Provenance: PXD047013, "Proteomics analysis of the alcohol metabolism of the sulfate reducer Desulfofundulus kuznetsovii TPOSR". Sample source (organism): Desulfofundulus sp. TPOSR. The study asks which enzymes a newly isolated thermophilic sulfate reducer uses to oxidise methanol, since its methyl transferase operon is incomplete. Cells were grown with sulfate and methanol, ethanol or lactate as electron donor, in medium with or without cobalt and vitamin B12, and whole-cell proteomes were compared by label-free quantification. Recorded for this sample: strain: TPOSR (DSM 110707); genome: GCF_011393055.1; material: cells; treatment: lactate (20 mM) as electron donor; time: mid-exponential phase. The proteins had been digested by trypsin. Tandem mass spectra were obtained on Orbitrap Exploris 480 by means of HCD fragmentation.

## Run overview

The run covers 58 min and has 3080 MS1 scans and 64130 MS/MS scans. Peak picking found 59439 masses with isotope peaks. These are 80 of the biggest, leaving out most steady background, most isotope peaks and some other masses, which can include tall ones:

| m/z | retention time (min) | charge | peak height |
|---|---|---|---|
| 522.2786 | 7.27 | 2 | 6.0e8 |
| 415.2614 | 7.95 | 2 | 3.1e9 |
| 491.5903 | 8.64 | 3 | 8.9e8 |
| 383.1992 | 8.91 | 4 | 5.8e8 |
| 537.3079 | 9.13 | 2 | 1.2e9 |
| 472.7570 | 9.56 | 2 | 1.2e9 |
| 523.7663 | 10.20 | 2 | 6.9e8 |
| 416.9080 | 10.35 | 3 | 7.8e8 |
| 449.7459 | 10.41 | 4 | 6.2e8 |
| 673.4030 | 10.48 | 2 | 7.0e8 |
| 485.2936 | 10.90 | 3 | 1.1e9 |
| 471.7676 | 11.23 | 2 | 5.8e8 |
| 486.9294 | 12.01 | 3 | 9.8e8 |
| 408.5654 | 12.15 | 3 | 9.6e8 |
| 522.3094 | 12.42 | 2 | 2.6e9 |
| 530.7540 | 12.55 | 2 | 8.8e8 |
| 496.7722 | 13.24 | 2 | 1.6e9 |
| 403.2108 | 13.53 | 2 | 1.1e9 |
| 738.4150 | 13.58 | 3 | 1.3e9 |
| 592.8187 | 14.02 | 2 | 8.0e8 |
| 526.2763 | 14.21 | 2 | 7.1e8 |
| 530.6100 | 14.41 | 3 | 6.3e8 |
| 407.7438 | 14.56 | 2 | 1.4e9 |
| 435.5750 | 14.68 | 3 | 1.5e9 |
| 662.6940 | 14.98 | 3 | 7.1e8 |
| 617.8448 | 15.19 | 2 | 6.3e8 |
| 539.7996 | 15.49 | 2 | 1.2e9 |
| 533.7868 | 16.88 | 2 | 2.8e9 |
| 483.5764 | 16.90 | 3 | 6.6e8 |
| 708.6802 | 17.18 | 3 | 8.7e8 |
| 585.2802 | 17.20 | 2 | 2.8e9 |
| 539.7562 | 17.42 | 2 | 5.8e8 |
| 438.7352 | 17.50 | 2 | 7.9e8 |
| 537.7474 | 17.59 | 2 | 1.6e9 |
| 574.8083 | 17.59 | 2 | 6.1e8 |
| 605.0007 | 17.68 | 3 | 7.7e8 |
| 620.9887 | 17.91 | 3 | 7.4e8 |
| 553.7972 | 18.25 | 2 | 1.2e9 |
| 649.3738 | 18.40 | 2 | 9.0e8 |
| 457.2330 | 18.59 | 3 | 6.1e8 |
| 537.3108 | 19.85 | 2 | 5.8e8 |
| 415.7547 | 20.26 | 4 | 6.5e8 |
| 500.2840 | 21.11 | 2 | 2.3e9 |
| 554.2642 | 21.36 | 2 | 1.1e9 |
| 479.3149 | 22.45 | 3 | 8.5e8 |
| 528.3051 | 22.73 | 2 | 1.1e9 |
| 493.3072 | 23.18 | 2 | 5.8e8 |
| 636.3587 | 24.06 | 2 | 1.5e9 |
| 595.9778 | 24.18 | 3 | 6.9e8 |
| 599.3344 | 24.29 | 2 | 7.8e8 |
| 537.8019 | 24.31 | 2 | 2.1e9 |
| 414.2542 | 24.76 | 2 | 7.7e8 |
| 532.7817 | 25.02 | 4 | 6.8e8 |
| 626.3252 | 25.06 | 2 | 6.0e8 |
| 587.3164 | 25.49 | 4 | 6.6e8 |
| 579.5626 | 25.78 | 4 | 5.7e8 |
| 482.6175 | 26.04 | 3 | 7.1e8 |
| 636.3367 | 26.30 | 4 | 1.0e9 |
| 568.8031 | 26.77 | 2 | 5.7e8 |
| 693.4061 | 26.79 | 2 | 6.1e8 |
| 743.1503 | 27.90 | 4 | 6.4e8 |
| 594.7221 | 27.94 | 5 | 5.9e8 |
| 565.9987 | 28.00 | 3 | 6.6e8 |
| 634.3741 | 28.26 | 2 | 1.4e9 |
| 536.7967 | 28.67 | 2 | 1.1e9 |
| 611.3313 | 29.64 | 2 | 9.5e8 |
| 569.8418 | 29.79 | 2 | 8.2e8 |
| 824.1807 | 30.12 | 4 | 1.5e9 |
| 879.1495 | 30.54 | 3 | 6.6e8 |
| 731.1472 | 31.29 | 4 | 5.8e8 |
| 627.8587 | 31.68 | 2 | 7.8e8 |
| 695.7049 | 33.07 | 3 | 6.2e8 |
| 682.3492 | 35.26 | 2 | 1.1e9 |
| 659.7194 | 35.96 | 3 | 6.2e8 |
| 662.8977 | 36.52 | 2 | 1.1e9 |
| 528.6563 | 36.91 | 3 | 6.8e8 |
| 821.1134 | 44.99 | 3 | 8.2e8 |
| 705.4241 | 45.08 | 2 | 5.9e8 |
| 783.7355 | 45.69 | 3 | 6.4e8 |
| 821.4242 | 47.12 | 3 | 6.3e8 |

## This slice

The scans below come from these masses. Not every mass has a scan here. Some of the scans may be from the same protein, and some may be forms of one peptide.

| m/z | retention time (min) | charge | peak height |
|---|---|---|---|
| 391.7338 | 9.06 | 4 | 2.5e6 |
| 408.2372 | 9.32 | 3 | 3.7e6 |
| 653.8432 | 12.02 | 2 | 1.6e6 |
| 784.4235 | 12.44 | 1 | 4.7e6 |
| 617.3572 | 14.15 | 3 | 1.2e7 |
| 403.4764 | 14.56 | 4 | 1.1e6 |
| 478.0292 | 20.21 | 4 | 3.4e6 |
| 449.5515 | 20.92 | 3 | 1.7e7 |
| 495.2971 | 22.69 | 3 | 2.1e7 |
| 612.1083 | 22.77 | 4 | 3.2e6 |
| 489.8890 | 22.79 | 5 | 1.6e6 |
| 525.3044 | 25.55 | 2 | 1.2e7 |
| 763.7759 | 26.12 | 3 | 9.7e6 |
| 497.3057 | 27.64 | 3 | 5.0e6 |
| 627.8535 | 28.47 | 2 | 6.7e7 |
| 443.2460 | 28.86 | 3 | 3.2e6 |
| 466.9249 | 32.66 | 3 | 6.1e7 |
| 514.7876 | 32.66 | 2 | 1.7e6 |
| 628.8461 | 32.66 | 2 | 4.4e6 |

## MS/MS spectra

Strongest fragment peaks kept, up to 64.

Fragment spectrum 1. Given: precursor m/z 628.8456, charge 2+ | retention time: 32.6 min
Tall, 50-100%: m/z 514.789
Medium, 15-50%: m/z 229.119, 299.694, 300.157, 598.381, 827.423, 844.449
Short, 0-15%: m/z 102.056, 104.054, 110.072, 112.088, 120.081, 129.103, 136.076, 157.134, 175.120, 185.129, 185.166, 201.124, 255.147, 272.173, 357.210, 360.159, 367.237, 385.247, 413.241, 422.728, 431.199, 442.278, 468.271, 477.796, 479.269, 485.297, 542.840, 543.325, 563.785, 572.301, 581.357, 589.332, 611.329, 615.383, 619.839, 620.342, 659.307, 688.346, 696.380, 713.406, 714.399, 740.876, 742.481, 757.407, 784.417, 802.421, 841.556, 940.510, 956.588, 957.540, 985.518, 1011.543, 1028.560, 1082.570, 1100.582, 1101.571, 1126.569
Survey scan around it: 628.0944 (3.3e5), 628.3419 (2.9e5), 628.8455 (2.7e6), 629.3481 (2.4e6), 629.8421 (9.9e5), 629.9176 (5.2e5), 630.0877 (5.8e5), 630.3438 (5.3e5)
Top hit: LDAIMDLGRPR (very strong)
From: Bifunctional protein PyrR (pyrR, A0A1M6BTN6, Desulfofundulus thermosubterraneus)
What each peak is: 104.054 (imm. M); 112.088 (imm. R-NH3); 157.134 (int AI-CO); 175.120 (y1); 185.129 (int AI); 201.124 (a2); 229.119 (b2); 255.147 (y2-NH3); 272.173 (y2); 299.694 (y5²⁺); 300.157 (b3); 357.210 (y6²⁺); 360.159 (int IMD); 385.247 (a4); 413.241 (b4); 422.728 (y7²⁺); 431.199 (int DAIM); 468.271 (y4-NH3); 479.269 (y8²⁺); 485.297 (y4); 514.789 (y9²⁺); 563.785 (y10-NH3²⁺); 572.301 (y10²⁺); 581.357 (y5-NH3); 598.381 (y5); 619.839 (prec-H2O²⁺); 620.342 (prec-H2O²⁺ 13C); 659.307 (b6); 696.380 (y6-NH3); 713.406 (y6); 827.423 (y7-NH3); 844.449 (y7); 940.510 (y8-NH3); 957.540 (y8); 985.518 (b9); 1011.543 (y9-NH3); 1082.570 (b10); 1126.569 (y10-NH3)

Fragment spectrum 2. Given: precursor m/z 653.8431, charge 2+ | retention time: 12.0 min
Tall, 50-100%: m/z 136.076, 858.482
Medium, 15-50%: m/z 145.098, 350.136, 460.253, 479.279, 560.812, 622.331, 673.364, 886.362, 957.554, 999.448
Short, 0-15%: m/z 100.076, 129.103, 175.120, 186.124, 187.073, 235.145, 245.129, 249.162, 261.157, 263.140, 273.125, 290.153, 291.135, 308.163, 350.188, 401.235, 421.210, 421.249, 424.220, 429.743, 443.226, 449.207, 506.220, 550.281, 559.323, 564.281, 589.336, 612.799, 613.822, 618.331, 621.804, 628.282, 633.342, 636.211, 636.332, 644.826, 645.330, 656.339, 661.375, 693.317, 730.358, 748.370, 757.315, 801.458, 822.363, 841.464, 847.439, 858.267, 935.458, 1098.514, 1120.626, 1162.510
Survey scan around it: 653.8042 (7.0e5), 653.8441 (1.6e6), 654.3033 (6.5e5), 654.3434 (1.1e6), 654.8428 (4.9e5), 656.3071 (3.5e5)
Top hit: ADYVGKNVPTSR (very strong)
From: Bifunctional protein PyrR (pyrR, A0A1M6BTN6, Desulfofundulus thermosubterraneus)
What each peak is: 136.076 (imm. Y); 175.120 (y1); 186.124 (int GK); 187.073 (b2); 235.145 (int YV-CO); 245.129 (y2-NH3); 263.140 (int YV); 350.136 (b3); 401.235 (y7²⁺); 421.210 (a4); 424.220 (b8²⁺); 429.743 (y8²⁺); 443.226 (y4-NH3); 449.207 (b4); 460.253 (y4); 479.279 (y9²⁺); 506.220 (b5); 559.323 (y5); 560.812 (y10²⁺); 618.331 (y11²⁺); 645.330 (prec-NH3²⁺); 656.339 (y6-NH3); 673.364 (y6); 730.358 (b7-H2O); 748.370 (b7); 801.458 (y7); 841.464 (y8-NH3); 847.439 (b8); 858.482 (y8); 957.554 (y9); 1120.626 (y10)

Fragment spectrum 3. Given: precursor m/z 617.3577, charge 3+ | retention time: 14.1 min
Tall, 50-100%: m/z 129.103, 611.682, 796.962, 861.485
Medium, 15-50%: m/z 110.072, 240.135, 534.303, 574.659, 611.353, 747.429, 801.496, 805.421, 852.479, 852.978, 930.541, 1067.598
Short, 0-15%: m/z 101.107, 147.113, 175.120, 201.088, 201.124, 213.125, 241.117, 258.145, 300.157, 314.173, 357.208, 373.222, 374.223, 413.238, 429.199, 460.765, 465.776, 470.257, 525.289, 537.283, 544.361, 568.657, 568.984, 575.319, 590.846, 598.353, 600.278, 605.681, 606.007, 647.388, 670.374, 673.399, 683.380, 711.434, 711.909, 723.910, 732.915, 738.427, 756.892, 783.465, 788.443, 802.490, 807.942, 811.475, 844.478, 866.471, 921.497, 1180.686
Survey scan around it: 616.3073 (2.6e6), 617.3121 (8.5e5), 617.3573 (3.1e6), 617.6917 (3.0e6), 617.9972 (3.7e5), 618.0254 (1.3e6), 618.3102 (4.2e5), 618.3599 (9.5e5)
Top hit: KEVAELLHEKERLQK (very strong)
From: a variant or close relative of Small ribosomal subunit protein uS2 (rpsB, A0A1M6B2R9, Desulfofundulus thermosubterraneus)
What each peak is: 101.107 (a1); 110.072 (imm. H); 129.103 (y1-H2O); 147.113 (y1); 201.088 (int AE); 240.135 (b2-H2O); 241.117 (b2-NH3); 258.145 (b2); 300.157 (int EVA); 314.173 (int AEL); 413.238 (int VAEL); 429.199 (int EVAE); 460.765 (b8²⁺); 465.776 (y7²⁺); 525.289 (b9²⁺); 534.303 (y8²⁺); 544.361 (y4); 574.659 (y14³⁺); 590.846 (y9²⁺); 611.353 (prec-H2O³⁺); 611.682 (prec-NH3³⁺); 647.388 (y10²⁺); 670.374 (b6); 673.399 (y5); 711.909 (y11²⁺); 738.427 (y12-H2O²⁺); 747.429 (y12²⁺); 783.465 (b7); 788.443 (b13²⁺); 796.962 (y13²⁺); 801.496 (y6); 852.479 (b14²⁺); 852.978 (y14-NH3²⁺); 861.485 (y14²⁺); 930.541 (y7); 1067.598 (y8); 1180.686 (y9)

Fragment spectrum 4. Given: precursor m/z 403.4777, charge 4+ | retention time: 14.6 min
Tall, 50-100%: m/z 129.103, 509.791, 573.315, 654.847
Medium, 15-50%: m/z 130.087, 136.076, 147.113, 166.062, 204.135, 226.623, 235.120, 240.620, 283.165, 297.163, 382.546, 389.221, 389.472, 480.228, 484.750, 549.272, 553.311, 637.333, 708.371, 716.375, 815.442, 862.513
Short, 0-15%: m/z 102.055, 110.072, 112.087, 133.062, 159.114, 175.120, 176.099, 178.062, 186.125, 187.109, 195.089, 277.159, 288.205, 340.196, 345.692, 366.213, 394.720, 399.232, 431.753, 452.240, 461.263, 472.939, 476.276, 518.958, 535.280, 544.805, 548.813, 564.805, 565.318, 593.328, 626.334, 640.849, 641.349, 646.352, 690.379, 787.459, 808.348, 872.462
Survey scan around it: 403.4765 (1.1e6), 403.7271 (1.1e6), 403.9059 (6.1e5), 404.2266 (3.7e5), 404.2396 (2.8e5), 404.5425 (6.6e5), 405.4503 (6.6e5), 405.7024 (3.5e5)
Top hit: GHRELPIRADYVGK (very strong)
From: Bifunctional protein PyrR (pyrR, A0A1M6BTN6, Desulfofundulus thermosubterraneus)
What each peak is: 102.055 (imm. E); 110.072 (imm. H); 112.087 (imm. R-NH3); 129.103 (y1-H2O); 130.087 (y1-NH3); 136.076 (imm. Y); 147.113 (y1); 176.099 (b3²⁺); 186.125 (y2-H2O); 187.109 (y2-NH3); 195.089 (b2); 204.135 (y2); 240.620 (b4²⁺); 297.163 (b5²⁺); 340.196 (y9³⁺); 345.692 (b6²⁺); 382.546 (b10³⁺); 389.221 (y13⁴⁺); 389.472 (y13⁴⁺ 13C); 461.263 (y8²⁺); 472.939 (y12³⁺); 509.791 (y9²⁺); 553.311 (int PIRAD); 564.805 (b10-NH3²⁺); 573.315 (b10²⁺); 654.847 (b11²⁺); 716.375 (int PIRADY)

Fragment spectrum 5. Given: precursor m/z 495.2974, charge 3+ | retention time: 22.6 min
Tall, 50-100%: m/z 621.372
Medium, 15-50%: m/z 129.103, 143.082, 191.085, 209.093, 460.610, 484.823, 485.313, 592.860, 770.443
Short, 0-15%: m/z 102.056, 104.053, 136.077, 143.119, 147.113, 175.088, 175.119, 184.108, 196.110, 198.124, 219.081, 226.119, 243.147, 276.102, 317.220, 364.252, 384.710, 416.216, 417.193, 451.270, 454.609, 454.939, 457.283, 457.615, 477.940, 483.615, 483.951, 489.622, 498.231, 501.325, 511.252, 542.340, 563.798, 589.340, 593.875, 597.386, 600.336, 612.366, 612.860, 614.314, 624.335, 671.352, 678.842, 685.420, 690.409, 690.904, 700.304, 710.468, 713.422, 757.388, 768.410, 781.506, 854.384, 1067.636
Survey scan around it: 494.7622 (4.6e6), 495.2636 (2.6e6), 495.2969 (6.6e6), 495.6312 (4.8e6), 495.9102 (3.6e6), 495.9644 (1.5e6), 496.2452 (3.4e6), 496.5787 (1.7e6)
Top hit: NKGTDGLALIGIRR (very strong)
From: Bifunctional protein PyrR (pyrR, A0A1M6BTN6, Desulfofundulus thermosubterraneus)
What each peak is: 175.119 (y1); 226.119 (b2-NH3); 243.147 (b2); 364.252 (y6²⁺); 457.283 (y13³⁺); 457.615 (y13³⁺ 13C); 484.823 (y9²⁺); 489.622 (prec-NH3³⁺); 498.231 (b5-H2O); 501.325 (y4); 542.340 (y10²⁺); 592.860 (y11²⁺); 597.386 (y5-NH3); 612.366 (y12-H2O²⁺); 612.860 (y12-NH3²⁺); 621.372 (y12²⁺); 685.420 (y13²⁺); 710.468 (y6-NH3); 757.388 (b8); 781.506 (y7-NH3)

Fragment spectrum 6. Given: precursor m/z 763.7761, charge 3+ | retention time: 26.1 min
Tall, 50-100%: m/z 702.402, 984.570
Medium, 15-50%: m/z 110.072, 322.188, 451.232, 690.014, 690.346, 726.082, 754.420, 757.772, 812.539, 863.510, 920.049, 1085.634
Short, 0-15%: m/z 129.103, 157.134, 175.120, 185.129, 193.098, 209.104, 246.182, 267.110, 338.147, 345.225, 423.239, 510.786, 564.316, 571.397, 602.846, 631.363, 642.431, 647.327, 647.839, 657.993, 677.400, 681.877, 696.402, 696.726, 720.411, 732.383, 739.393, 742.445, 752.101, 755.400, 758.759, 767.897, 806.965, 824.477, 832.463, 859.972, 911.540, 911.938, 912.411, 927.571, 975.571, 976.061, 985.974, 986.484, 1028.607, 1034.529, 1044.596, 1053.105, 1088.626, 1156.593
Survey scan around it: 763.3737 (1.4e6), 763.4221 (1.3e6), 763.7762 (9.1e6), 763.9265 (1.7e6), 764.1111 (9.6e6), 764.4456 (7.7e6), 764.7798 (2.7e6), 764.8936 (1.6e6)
Top hit: IAHEIIERNKGTDGLALIGIR (very strong)
From: Bifunctional protein PyrR (pyrR, A0A1M6BTN6, Desulfofundulus thermosubterraneus)
What each peak is: 110.072 (imm. H); 157.134 (a2); 175.120 (y1); 185.129 (b2); 209.104 (int AH); 267.110 (int HE); 322.188 (b3); 338.147 (int AHE); 345.225 (y3); 423.239 (a4); 451.232 (b4); 564.316 (b5); 571.397 (y5); 602.846 (b10²⁺); 631.363 (b11²⁺); 642.431 (y6); 677.400 (b6); 681.877 (b12²⁺); 702.402 (y19³⁺); 726.082 (y20³⁺); 739.393 (b13²⁺); 742.445 (y14²⁺); 757.772 (prec-H2O³⁺); 767.897 (b14²⁺); 806.965 (y15²⁺); 812.539 (y8); 859.972 (b16²⁺); 863.510 (y16²⁺); 911.540 (y17-NH3²⁺); 920.049 (y17²⁺); 927.571 (y9); 975.571 (y18-H2O²⁺); 976.061 (y18-NH3²⁺); 984.570 (y18²⁺); 1028.607 (y10); 1044.596 (y19-NH3²⁺); 1053.105 (y19²⁺); 1085.634 (y11); 1088.626 (y20²⁺)

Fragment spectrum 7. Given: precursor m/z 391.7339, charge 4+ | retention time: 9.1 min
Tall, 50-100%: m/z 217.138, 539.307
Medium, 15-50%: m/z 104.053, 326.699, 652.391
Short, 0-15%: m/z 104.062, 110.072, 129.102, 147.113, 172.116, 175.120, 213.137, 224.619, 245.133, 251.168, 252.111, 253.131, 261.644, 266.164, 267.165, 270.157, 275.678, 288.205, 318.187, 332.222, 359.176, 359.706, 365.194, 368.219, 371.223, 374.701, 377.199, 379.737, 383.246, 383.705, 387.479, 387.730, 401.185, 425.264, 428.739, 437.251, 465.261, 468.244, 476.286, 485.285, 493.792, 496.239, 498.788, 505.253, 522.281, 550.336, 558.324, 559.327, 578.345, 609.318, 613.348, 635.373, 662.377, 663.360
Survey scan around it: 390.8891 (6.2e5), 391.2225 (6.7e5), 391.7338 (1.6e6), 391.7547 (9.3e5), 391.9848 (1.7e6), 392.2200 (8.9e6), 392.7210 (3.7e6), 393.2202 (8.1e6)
Top hit: HKAQILDKEGIRR (strong)
From: Bifunctional protein PyrR (pyrR, A0A1M6BTN6, Desulfofundulus thermosubterraneus)
What each peak is: 110.072 (imm. H); 175.120 (y1); 224.619 (b4-NH3²⁺); 251.168 (y4²⁺); 266.164 (b2); 371.223 (y6-NH3²⁺); 379.737 (y6²⁺); 387.479 (prec-NH3⁴⁺); 387.730 (prec-NH3⁴⁺ 13C); 428.739 (y7-NH3²⁺); 437.251 (y7²⁺); 465.261 (b4); 476.286 (y12³⁺); 485.285 (y8-NH3²⁺); 493.792 (y8²⁺); 550.336 (y9²⁺); 578.345 (b5); 613.348 (y5-NH3)

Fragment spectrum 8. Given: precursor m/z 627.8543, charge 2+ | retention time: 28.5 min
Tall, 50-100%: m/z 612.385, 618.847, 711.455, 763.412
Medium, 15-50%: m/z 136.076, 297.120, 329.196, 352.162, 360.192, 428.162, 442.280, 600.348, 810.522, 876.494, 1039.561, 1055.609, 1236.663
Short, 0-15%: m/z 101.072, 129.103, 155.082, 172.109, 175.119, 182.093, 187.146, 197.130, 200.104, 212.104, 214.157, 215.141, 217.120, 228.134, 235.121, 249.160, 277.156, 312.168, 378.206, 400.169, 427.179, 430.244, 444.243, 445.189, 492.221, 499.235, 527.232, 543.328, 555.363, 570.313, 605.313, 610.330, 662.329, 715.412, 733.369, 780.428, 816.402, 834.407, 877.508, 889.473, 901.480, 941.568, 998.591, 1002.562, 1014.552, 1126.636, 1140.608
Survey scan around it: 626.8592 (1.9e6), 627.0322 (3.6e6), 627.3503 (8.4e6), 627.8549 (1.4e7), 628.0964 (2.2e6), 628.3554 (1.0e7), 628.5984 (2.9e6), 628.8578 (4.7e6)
Top hit: QAGGMVVGILPGR (very strong)
From: TIGR00725 family protein (SAMN02745219_03076, A0A1M6L7T7, Desulfofundulus thermosubterraneus)
What each peak is: 101.072 (a1); 155.082 (int PG); 172.109 (a2); 175.119 (y1); 182.093 (b2-H2O); 200.104 (b2); 297.120 (b4-NH3); 312.168 (y3-NH3); 329.196 (y3); 427.179 (b5-H2O); 428.162 (b5-NH3); 442.280 (y4); 445.189 (b5); 527.232 (b6-NH3); 555.363 (y5); 612.385 (y6); 618.847 (prec-H2O²⁺); 711.455 (y7); 810.522 (y8); 941.568 (y9); 998.591 (y10); 1055.609 (y11); 1126.636 (y12)
Probably mixed in: RGDYLGATVQVIPHITNEIKER [z=4] - 492.221 (b4); 662.329 (b6); 733.369 (b7); 889.473 (y7); 1002.562 (y8)

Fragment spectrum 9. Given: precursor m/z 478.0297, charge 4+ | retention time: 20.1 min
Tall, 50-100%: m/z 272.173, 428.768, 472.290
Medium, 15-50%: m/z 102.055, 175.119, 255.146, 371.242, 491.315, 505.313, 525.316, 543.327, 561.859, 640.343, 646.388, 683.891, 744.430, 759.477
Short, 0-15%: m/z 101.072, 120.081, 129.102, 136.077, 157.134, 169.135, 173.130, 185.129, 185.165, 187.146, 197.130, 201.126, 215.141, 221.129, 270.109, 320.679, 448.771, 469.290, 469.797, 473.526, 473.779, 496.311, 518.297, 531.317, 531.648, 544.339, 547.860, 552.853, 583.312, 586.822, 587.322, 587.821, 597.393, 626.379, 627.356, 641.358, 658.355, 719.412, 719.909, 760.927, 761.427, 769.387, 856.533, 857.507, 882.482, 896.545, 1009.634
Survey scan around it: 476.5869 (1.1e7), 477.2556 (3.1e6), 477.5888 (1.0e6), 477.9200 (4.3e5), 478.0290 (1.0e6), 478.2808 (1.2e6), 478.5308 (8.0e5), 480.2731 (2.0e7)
Top hit: not identified

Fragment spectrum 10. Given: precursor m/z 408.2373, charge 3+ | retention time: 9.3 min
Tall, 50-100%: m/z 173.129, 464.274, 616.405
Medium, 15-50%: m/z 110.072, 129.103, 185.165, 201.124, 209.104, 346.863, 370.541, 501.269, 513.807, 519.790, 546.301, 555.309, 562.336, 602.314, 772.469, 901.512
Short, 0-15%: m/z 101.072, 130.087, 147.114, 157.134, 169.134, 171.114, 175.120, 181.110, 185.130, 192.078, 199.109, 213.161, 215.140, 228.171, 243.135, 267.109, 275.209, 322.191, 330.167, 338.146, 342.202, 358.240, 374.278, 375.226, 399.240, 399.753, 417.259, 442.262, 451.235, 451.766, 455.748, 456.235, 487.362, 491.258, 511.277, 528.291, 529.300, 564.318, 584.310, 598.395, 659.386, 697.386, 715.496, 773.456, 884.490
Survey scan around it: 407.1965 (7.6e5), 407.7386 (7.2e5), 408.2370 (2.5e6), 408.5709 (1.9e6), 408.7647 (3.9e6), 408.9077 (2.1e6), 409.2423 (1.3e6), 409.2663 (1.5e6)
Compared with scan 6, this peptide measures about 1066.62 Da lighter. Recurring here: scan 6's b2, b3, b4 and b5. Shifted by that mass, divided by the ion's charge: scan 6's y19²⁺ to 519.790 (y8²⁺ here), y19³⁺ to 346.863 (y8³⁺ here), y20²⁺ to 555.309 (y9²⁺ here), y20³⁺ to 370.541 (y9³⁺ here).
Top hit: IAHEIIERNK (very strong)
From: Bifunctional protein PyrR (pyrR, A0A1M6BTN6, Desulfofundulus thermosubterraneus)
What each peak is: 110.072 (imm. H); 129.103 (y1-H2O); 130.087 (y1-NH3); 147.114 (y1); 157.134 (a2); 185.130 (b2); 322.191 (b3); 338.146 (int AHE); 346.863 (y8³⁺); 370.541 (y9³⁺); 399.240 (int IER); 417.259 (y3); 442.262 (y7-H2O²⁺); 451.235 (b4); 511.277 (y8-NH3²⁺); 519.790 (y8²⁺); 528.291 (y4-H2O); 546.301 (y4); 555.309 (y9²⁺); 564.318 (b5); 659.386 (y5); 772.469 (y6); 884.490 (y7-NH3); 901.512 (y7)

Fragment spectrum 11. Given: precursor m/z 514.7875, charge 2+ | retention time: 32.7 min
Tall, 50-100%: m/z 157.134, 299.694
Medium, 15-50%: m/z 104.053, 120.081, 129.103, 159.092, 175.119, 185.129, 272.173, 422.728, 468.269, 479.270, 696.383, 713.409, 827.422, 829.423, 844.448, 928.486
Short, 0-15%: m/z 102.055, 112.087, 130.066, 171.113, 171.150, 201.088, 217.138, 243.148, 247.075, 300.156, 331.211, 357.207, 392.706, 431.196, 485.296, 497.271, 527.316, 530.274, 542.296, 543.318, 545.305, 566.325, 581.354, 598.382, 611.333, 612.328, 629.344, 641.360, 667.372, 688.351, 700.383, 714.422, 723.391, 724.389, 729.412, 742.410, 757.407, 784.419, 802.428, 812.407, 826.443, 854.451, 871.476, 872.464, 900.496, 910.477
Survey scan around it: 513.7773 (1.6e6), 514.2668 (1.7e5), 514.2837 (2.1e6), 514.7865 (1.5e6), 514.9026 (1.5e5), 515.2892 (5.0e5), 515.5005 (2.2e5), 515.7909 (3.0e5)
Against scan 1, the neutral mass is about 228.12 Da lighter. The two peak together, so the shorter may have broken off the longer in the ion source. Shared peaks include scan 1's y4, y5, y5²⁺, y6, y6²⁺, y7, y7²⁺ and y8²⁺. Moved by the same mass: that scan's b4 to 185.129 (b2 here), b6 to 431.196 (b4 here), b9 to 757.407 (b7 here), b10 to 854.451 (b8 here).
Top hit: AIMDLGRPR (very strong)
From: Bifunctional protein PyrR (pyrR, A0A1M6BTN6, Desulfofundulus thermosubterraneus)
What each peak is: 104.053 (imm. M); 112.087 (imm. R-NH3); 157.134 (a2); 171.113 (int LG); 175.119 (y1); 185.129 (b2); 247.075 (int MD); 272.173 (y2); 299.694 (y5²⁺); 357.207 (y6²⁺); 422.728 (y7²⁺); 431.196 (b4); 468.269 (y4-NH3); 479.270 (y8²⁺); 485.296 (y4); 581.354 (y5-NH3); 598.382 (y5); 696.383 (y6-NH3); 713.409 (y6); 729.412 (a7); 757.407 (b7); 826.443 (y7-H2O); 827.422 (y7-NH3); 844.448 (y7); 854.451 (b8)

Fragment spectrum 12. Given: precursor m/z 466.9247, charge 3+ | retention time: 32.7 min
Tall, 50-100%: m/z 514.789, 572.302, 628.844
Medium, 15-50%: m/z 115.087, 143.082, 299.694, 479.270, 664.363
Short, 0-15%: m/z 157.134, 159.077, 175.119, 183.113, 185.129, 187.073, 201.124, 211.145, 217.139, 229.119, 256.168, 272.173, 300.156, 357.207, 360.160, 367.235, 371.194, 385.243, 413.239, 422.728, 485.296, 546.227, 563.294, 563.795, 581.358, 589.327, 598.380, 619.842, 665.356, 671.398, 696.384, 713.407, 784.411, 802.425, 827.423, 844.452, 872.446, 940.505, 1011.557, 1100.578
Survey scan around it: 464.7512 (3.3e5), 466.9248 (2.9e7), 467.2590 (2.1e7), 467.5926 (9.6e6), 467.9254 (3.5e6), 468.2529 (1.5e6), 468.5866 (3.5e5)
Compared with scan 1, this peptide measures about 142.08 Da heavier. The two peak together, so the shorter may have broken off the longer in the ion source. The peaks in common include scan 1's y5²⁺, y6, y6²⁺, y7, y7²⁺, y8²⁺, y9²⁺ and y10²⁺. Moved by the same mass: that scan's b2 to 371.194 (b4 here).
Top hit: AALDAIMDLGRPR (very strong)
From: Bifunctional protein PyrR (pyrR, A0A1M6BTN6, Desulfofundulus thermosubterraneus)
What each peak is: 115.087 (a2); 143.082 (b2); 157.134 (int AL-CO); 159.077 (int DA-CO); 175.119 (y1); 185.129 (int AL); 187.073 (int DA); 201.124 (int LD-CO); 229.119 (int LD); 256.168 (b3); 272.173 (y2); 299.694 (y5²⁺); 300.156 (int ALD); 357.207 (y6²⁺); 360.160 (int IMD); 371.194 (b4); 413.239 (int LDAI); 422.728 (y7²⁺); 479.270 (y8²⁺); 485.296 (y4); 514.789 (y9²⁺); 563.294 (y10-H2O²⁺); 563.795 (y10-NH3²⁺); 572.302 (y10²⁺); 581.358 (y5-NH3); 598.380 (y5); 619.842 (y11-H2O²⁺); 628.844 (y11²⁺); 664.363 (y12²⁺); 696.384 (y6-NH3); 713.407 (y6); 827.423 (y7-NH3); 844.452 (y7); 940.505 (y8-NH3)

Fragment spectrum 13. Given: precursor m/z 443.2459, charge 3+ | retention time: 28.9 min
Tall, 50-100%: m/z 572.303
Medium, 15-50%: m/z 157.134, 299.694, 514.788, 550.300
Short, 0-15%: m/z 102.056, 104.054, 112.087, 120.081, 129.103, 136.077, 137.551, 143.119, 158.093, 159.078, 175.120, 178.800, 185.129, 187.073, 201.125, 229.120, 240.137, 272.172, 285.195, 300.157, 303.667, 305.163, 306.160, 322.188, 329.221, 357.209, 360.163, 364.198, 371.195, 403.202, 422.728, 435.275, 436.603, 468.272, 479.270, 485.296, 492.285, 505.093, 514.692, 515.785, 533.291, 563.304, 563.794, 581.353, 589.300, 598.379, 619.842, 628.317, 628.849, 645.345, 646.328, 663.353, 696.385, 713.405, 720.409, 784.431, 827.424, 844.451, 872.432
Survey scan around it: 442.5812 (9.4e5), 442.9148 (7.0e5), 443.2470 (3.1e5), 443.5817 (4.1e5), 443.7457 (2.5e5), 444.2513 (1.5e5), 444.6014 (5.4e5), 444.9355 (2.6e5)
Relative to scan 12, the neutral mass is about 71.04 Da lighter. The peaks in common include that scan's y6, y6²⁺, y7, y7²⁺, y8²⁺, y9²⁺, y10²⁺ and y11²⁺. Shifted by that mass: that scan's b3 to 185.129 (b2 here), b4 to 300.157 (b3 here).
Top hit: ALDAIMDLGRPR (very strong)
From: Bifunctional protein PyrR (pyrR, A0A1M6BTN6, Desulfofundulus thermosubterraneus)
What each peak is: 104.054 (imm. M); 112.087 (imm. R-NH3); 157.134 (a2); 158.093 (y1-NH3); 159.078 (int DA-CO); 175.120 (y1); 185.129 (b2); 187.073 (int DA); 201.125 (int LD-CO); 229.120 (int LD); 272.172 (y2); 299.694 (y5²⁺); 300.157 (b3); 357.209 (y6²⁺); 360.163 (int IMD); 371.195 (b4); 422.728 (y7²⁺); 468.272 (y4-NH3); 479.270 (y8²⁺); 485.296 (y4); 514.788 (y9²⁺); 563.794 (y10-NH3²⁺); 572.303 (y10²⁺); 581.353 (y5-NH3); 598.379 (y5); 619.842 (y11-H2O²⁺); 628.849 (y11²⁺); 696.385 (y6-NH3); 713.405 (y6); 827.424 (y7-NH3); 844.451 (y7)

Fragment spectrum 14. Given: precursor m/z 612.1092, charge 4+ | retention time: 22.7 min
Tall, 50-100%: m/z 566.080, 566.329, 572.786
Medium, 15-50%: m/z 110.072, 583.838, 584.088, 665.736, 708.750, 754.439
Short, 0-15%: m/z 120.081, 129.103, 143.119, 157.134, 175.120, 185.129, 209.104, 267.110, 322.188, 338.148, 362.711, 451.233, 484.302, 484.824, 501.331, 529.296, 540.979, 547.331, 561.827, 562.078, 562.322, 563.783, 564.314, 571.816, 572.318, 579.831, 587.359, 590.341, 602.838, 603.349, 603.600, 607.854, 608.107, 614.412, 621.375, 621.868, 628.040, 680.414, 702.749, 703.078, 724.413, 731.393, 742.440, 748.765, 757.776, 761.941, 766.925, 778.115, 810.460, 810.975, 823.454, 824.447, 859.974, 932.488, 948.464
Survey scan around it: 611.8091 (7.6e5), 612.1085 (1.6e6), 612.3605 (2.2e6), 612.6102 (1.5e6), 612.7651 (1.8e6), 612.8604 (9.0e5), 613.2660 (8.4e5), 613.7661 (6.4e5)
Against scan 6, this peptide measures about 156.10 Da heavier. Recurring here: scan 6's b2, b3, b4, b5, b16²⁺ and y1. Moved by the same mass, divided by the ion's charge: that scan's y3 to 501.331 (y4 here), y19³⁺ to 754.439 (y20³⁺ here), y20³⁺ to 778.115 (y21³⁺ here).
Top hit: IAHEIIERNKGTDGLALIGIRR (very strong)
From: Bifunctional protein PyrR (pyrR, A0A1M6BTN6, Desulfofundulus thermosubterraneus)
What each peak is: 110.072 (imm. H); 157.134 (a2); 175.120 (y1); 185.129 (b2); 322.188 (b3); 338.148 (int AHE); 451.233 (b4); 484.302 (y4-NH3); 484.824 (y9²⁺); 501.331 (y4); 547.331 (y15³⁺); 564.314 (b5); 566.080 (y20⁴⁺); 566.329 (y20⁴⁺ 13C); 583.838 (y21⁴⁺); 584.088 (y21⁴⁺ 13C); 590.341 (y16³⁺); 607.854 (prec-NH3⁴⁺); 608.107 (prec-NH3⁴⁺ 13C); 614.412 (y5); 621.375 (y12²⁺); 628.040 (y17³⁺); 665.736 (y18³⁺); 708.750 (y19³⁺); 742.440 (y14²⁺); 754.439 (y20³⁺); 757.776 (b21³⁺); 778.115 (y21³⁺); 824.447 (b15²⁺); 859.974 (b16²⁺)

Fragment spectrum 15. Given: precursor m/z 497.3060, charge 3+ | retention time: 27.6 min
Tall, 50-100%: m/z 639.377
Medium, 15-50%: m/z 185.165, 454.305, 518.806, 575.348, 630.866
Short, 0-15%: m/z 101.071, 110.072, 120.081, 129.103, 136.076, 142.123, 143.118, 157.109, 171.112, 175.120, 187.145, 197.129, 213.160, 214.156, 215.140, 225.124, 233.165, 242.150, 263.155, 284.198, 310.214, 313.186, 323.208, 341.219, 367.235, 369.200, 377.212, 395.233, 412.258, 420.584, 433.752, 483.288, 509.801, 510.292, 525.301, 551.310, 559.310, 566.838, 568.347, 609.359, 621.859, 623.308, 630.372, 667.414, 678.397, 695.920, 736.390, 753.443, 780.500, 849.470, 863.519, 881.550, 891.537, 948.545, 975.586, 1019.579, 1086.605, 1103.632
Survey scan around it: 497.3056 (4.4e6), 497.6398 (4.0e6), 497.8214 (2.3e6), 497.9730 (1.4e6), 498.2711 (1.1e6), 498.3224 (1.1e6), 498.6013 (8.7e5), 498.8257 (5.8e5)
Top hit: VIQLAVLIDRGHR (very strong)
From: Bifunctional protein PyrR (pyrR, A0A1M6BTN6, Desulfofundulus thermosubterraneus)
What each peak is: 101.071 (imm. Q); 110.072 (imm. H); 143.118 (int AV-CO); 157.109 (y1-H2O); 171.112 (int AV); 175.120 (y1); 185.165 (a2); 213.160 (b2); 214.156 (int IQ-CO); 242.150 (int IQ); 263.155 (y4²⁺); 284.198 (int LAV); 313.186 (int QLA); 323.208 (b3-H2O); 341.219 (b3); 369.200 (y3); 377.212 (y6²⁺); 412.258 (int QLAV); 433.752 (y7²⁺); 454.305 (b4); 483.288 (y8²⁺); 509.801 (y9-H2O²⁺); 510.292 (y9-NH3²⁺); 518.806 (y9²⁺); 525.301 (y4); 566.838 (y10-NH3²⁺); 575.348 (y10²⁺); 623.308 (y5-NH3); 630.372 (y11-H2O²⁺); 630.866 (y11-NH3²⁺); 639.377 (y11²⁺); 695.920 (y12²⁺); 736.390 (y6-NH3); 849.470 (y7-NH3); 948.545 (y8-NH3); 1019.579 (y9-NH3)

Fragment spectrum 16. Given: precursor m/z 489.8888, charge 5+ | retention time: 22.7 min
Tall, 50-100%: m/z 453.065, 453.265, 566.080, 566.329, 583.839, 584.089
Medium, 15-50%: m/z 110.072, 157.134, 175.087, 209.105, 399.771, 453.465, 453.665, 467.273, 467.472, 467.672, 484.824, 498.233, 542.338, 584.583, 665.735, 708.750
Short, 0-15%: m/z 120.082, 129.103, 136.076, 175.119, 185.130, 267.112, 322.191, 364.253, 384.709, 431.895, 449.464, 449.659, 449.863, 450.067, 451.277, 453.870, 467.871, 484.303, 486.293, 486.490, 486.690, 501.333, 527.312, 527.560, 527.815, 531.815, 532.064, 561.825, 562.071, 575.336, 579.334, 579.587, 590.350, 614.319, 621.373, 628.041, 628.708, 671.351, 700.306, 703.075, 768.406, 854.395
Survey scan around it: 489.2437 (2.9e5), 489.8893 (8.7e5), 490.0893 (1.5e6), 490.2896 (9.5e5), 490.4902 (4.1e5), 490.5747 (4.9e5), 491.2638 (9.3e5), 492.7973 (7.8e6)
Same neutral mass as scan 14, at another charge and at about the same time. Shared peaks include scan 14's y1, y4, y9²⁺, y12²⁺, y16³⁺, y17³⁺, y18³⁺ and y19³⁺.
Top hit: IAHEIIERNKGTDGLALIGIRR (very strong)
From: Bifunctional protein PyrR (pyrR, A0A1M6BTN6, Desulfofundulus thermosubterraneus)
What each peak is: 110.072 (imm. H); 157.134 (a2); 175.119 (y1); 185.130 (b2); 322.191 (b3); 364.253 (y6²⁺); 399.771 (y7²⁺); 453.065 (y20⁵⁺); 453.265 (y20⁵⁺ 13C); 453.465 (y20⁵⁺ 13C2); 453.665 (y20⁵⁺ 13C3); 467.273 (y21⁵⁺); 467.472 (y21⁵⁺ 13C); 467.672 (y21⁵⁺ 13C2); 467.871 (y21⁵⁺ 13C3); 484.303 (y4-NH3); 484.824 (y9²⁺); 501.333 (y4); 542.338 (y10²⁺); 590.350 (y16³⁺); 621.373 (y12²⁺); 628.041 (y17³⁺); 665.735 (y18³⁺); 708.750 (y19³⁺)

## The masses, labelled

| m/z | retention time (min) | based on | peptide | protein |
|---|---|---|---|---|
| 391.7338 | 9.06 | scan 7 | HKAQILDKEGIRR | pyrR |
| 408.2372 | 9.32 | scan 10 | IAHEIIERNK | pyrR |
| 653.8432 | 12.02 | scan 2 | ADYVGKNVPTSR | pyrR |
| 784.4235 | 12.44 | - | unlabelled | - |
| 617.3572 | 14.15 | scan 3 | KEVAELLHEKERLQK | a variant or close relative of rpsB |
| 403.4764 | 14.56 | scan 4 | GHRELPIRADYVGK | pyrR |
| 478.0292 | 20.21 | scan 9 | unlabelled | - |
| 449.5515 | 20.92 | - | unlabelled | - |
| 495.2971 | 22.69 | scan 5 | NKGTDGLALIGIRR | pyrR |
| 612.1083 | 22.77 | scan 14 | IAHEIIERNKGTDGLALIGIRR | pyrR |
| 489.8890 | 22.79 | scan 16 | IAHEIIERNKGTDGLALIGIRR | pyrR |
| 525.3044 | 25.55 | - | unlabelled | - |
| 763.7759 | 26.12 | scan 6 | IAHEIIERNKGTDGLALIGIR | pyrR |
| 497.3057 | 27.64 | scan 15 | VIQLAVLIDRGHR | pyrR |
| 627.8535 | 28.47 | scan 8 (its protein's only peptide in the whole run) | QAGGMVVGILPGR | TIGR00725 family protein (A0A1M6L7T7) (rests on one peptide) |
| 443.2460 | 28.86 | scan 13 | ALDAIMDLGRPR | pyrR |
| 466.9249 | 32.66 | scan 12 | AALDAIMDLGRPR | pyrR |
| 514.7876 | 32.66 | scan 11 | AIMDLGRPR | pyrR |
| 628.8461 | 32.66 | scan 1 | LDAIMDLGRPR | pyrR |

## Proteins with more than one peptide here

- Scans 1, 2, 4, 5, 6, 7, 10, 11, 12, 13, 14, 15 and 16: 12 peptides of Bifunctional protein PyrR (pyrR, A0A1M6BTN6, Desulfofundulus thermosubterraneus). These scans cover residues 3-15, 20-41 and 114-156 of its 179 residues.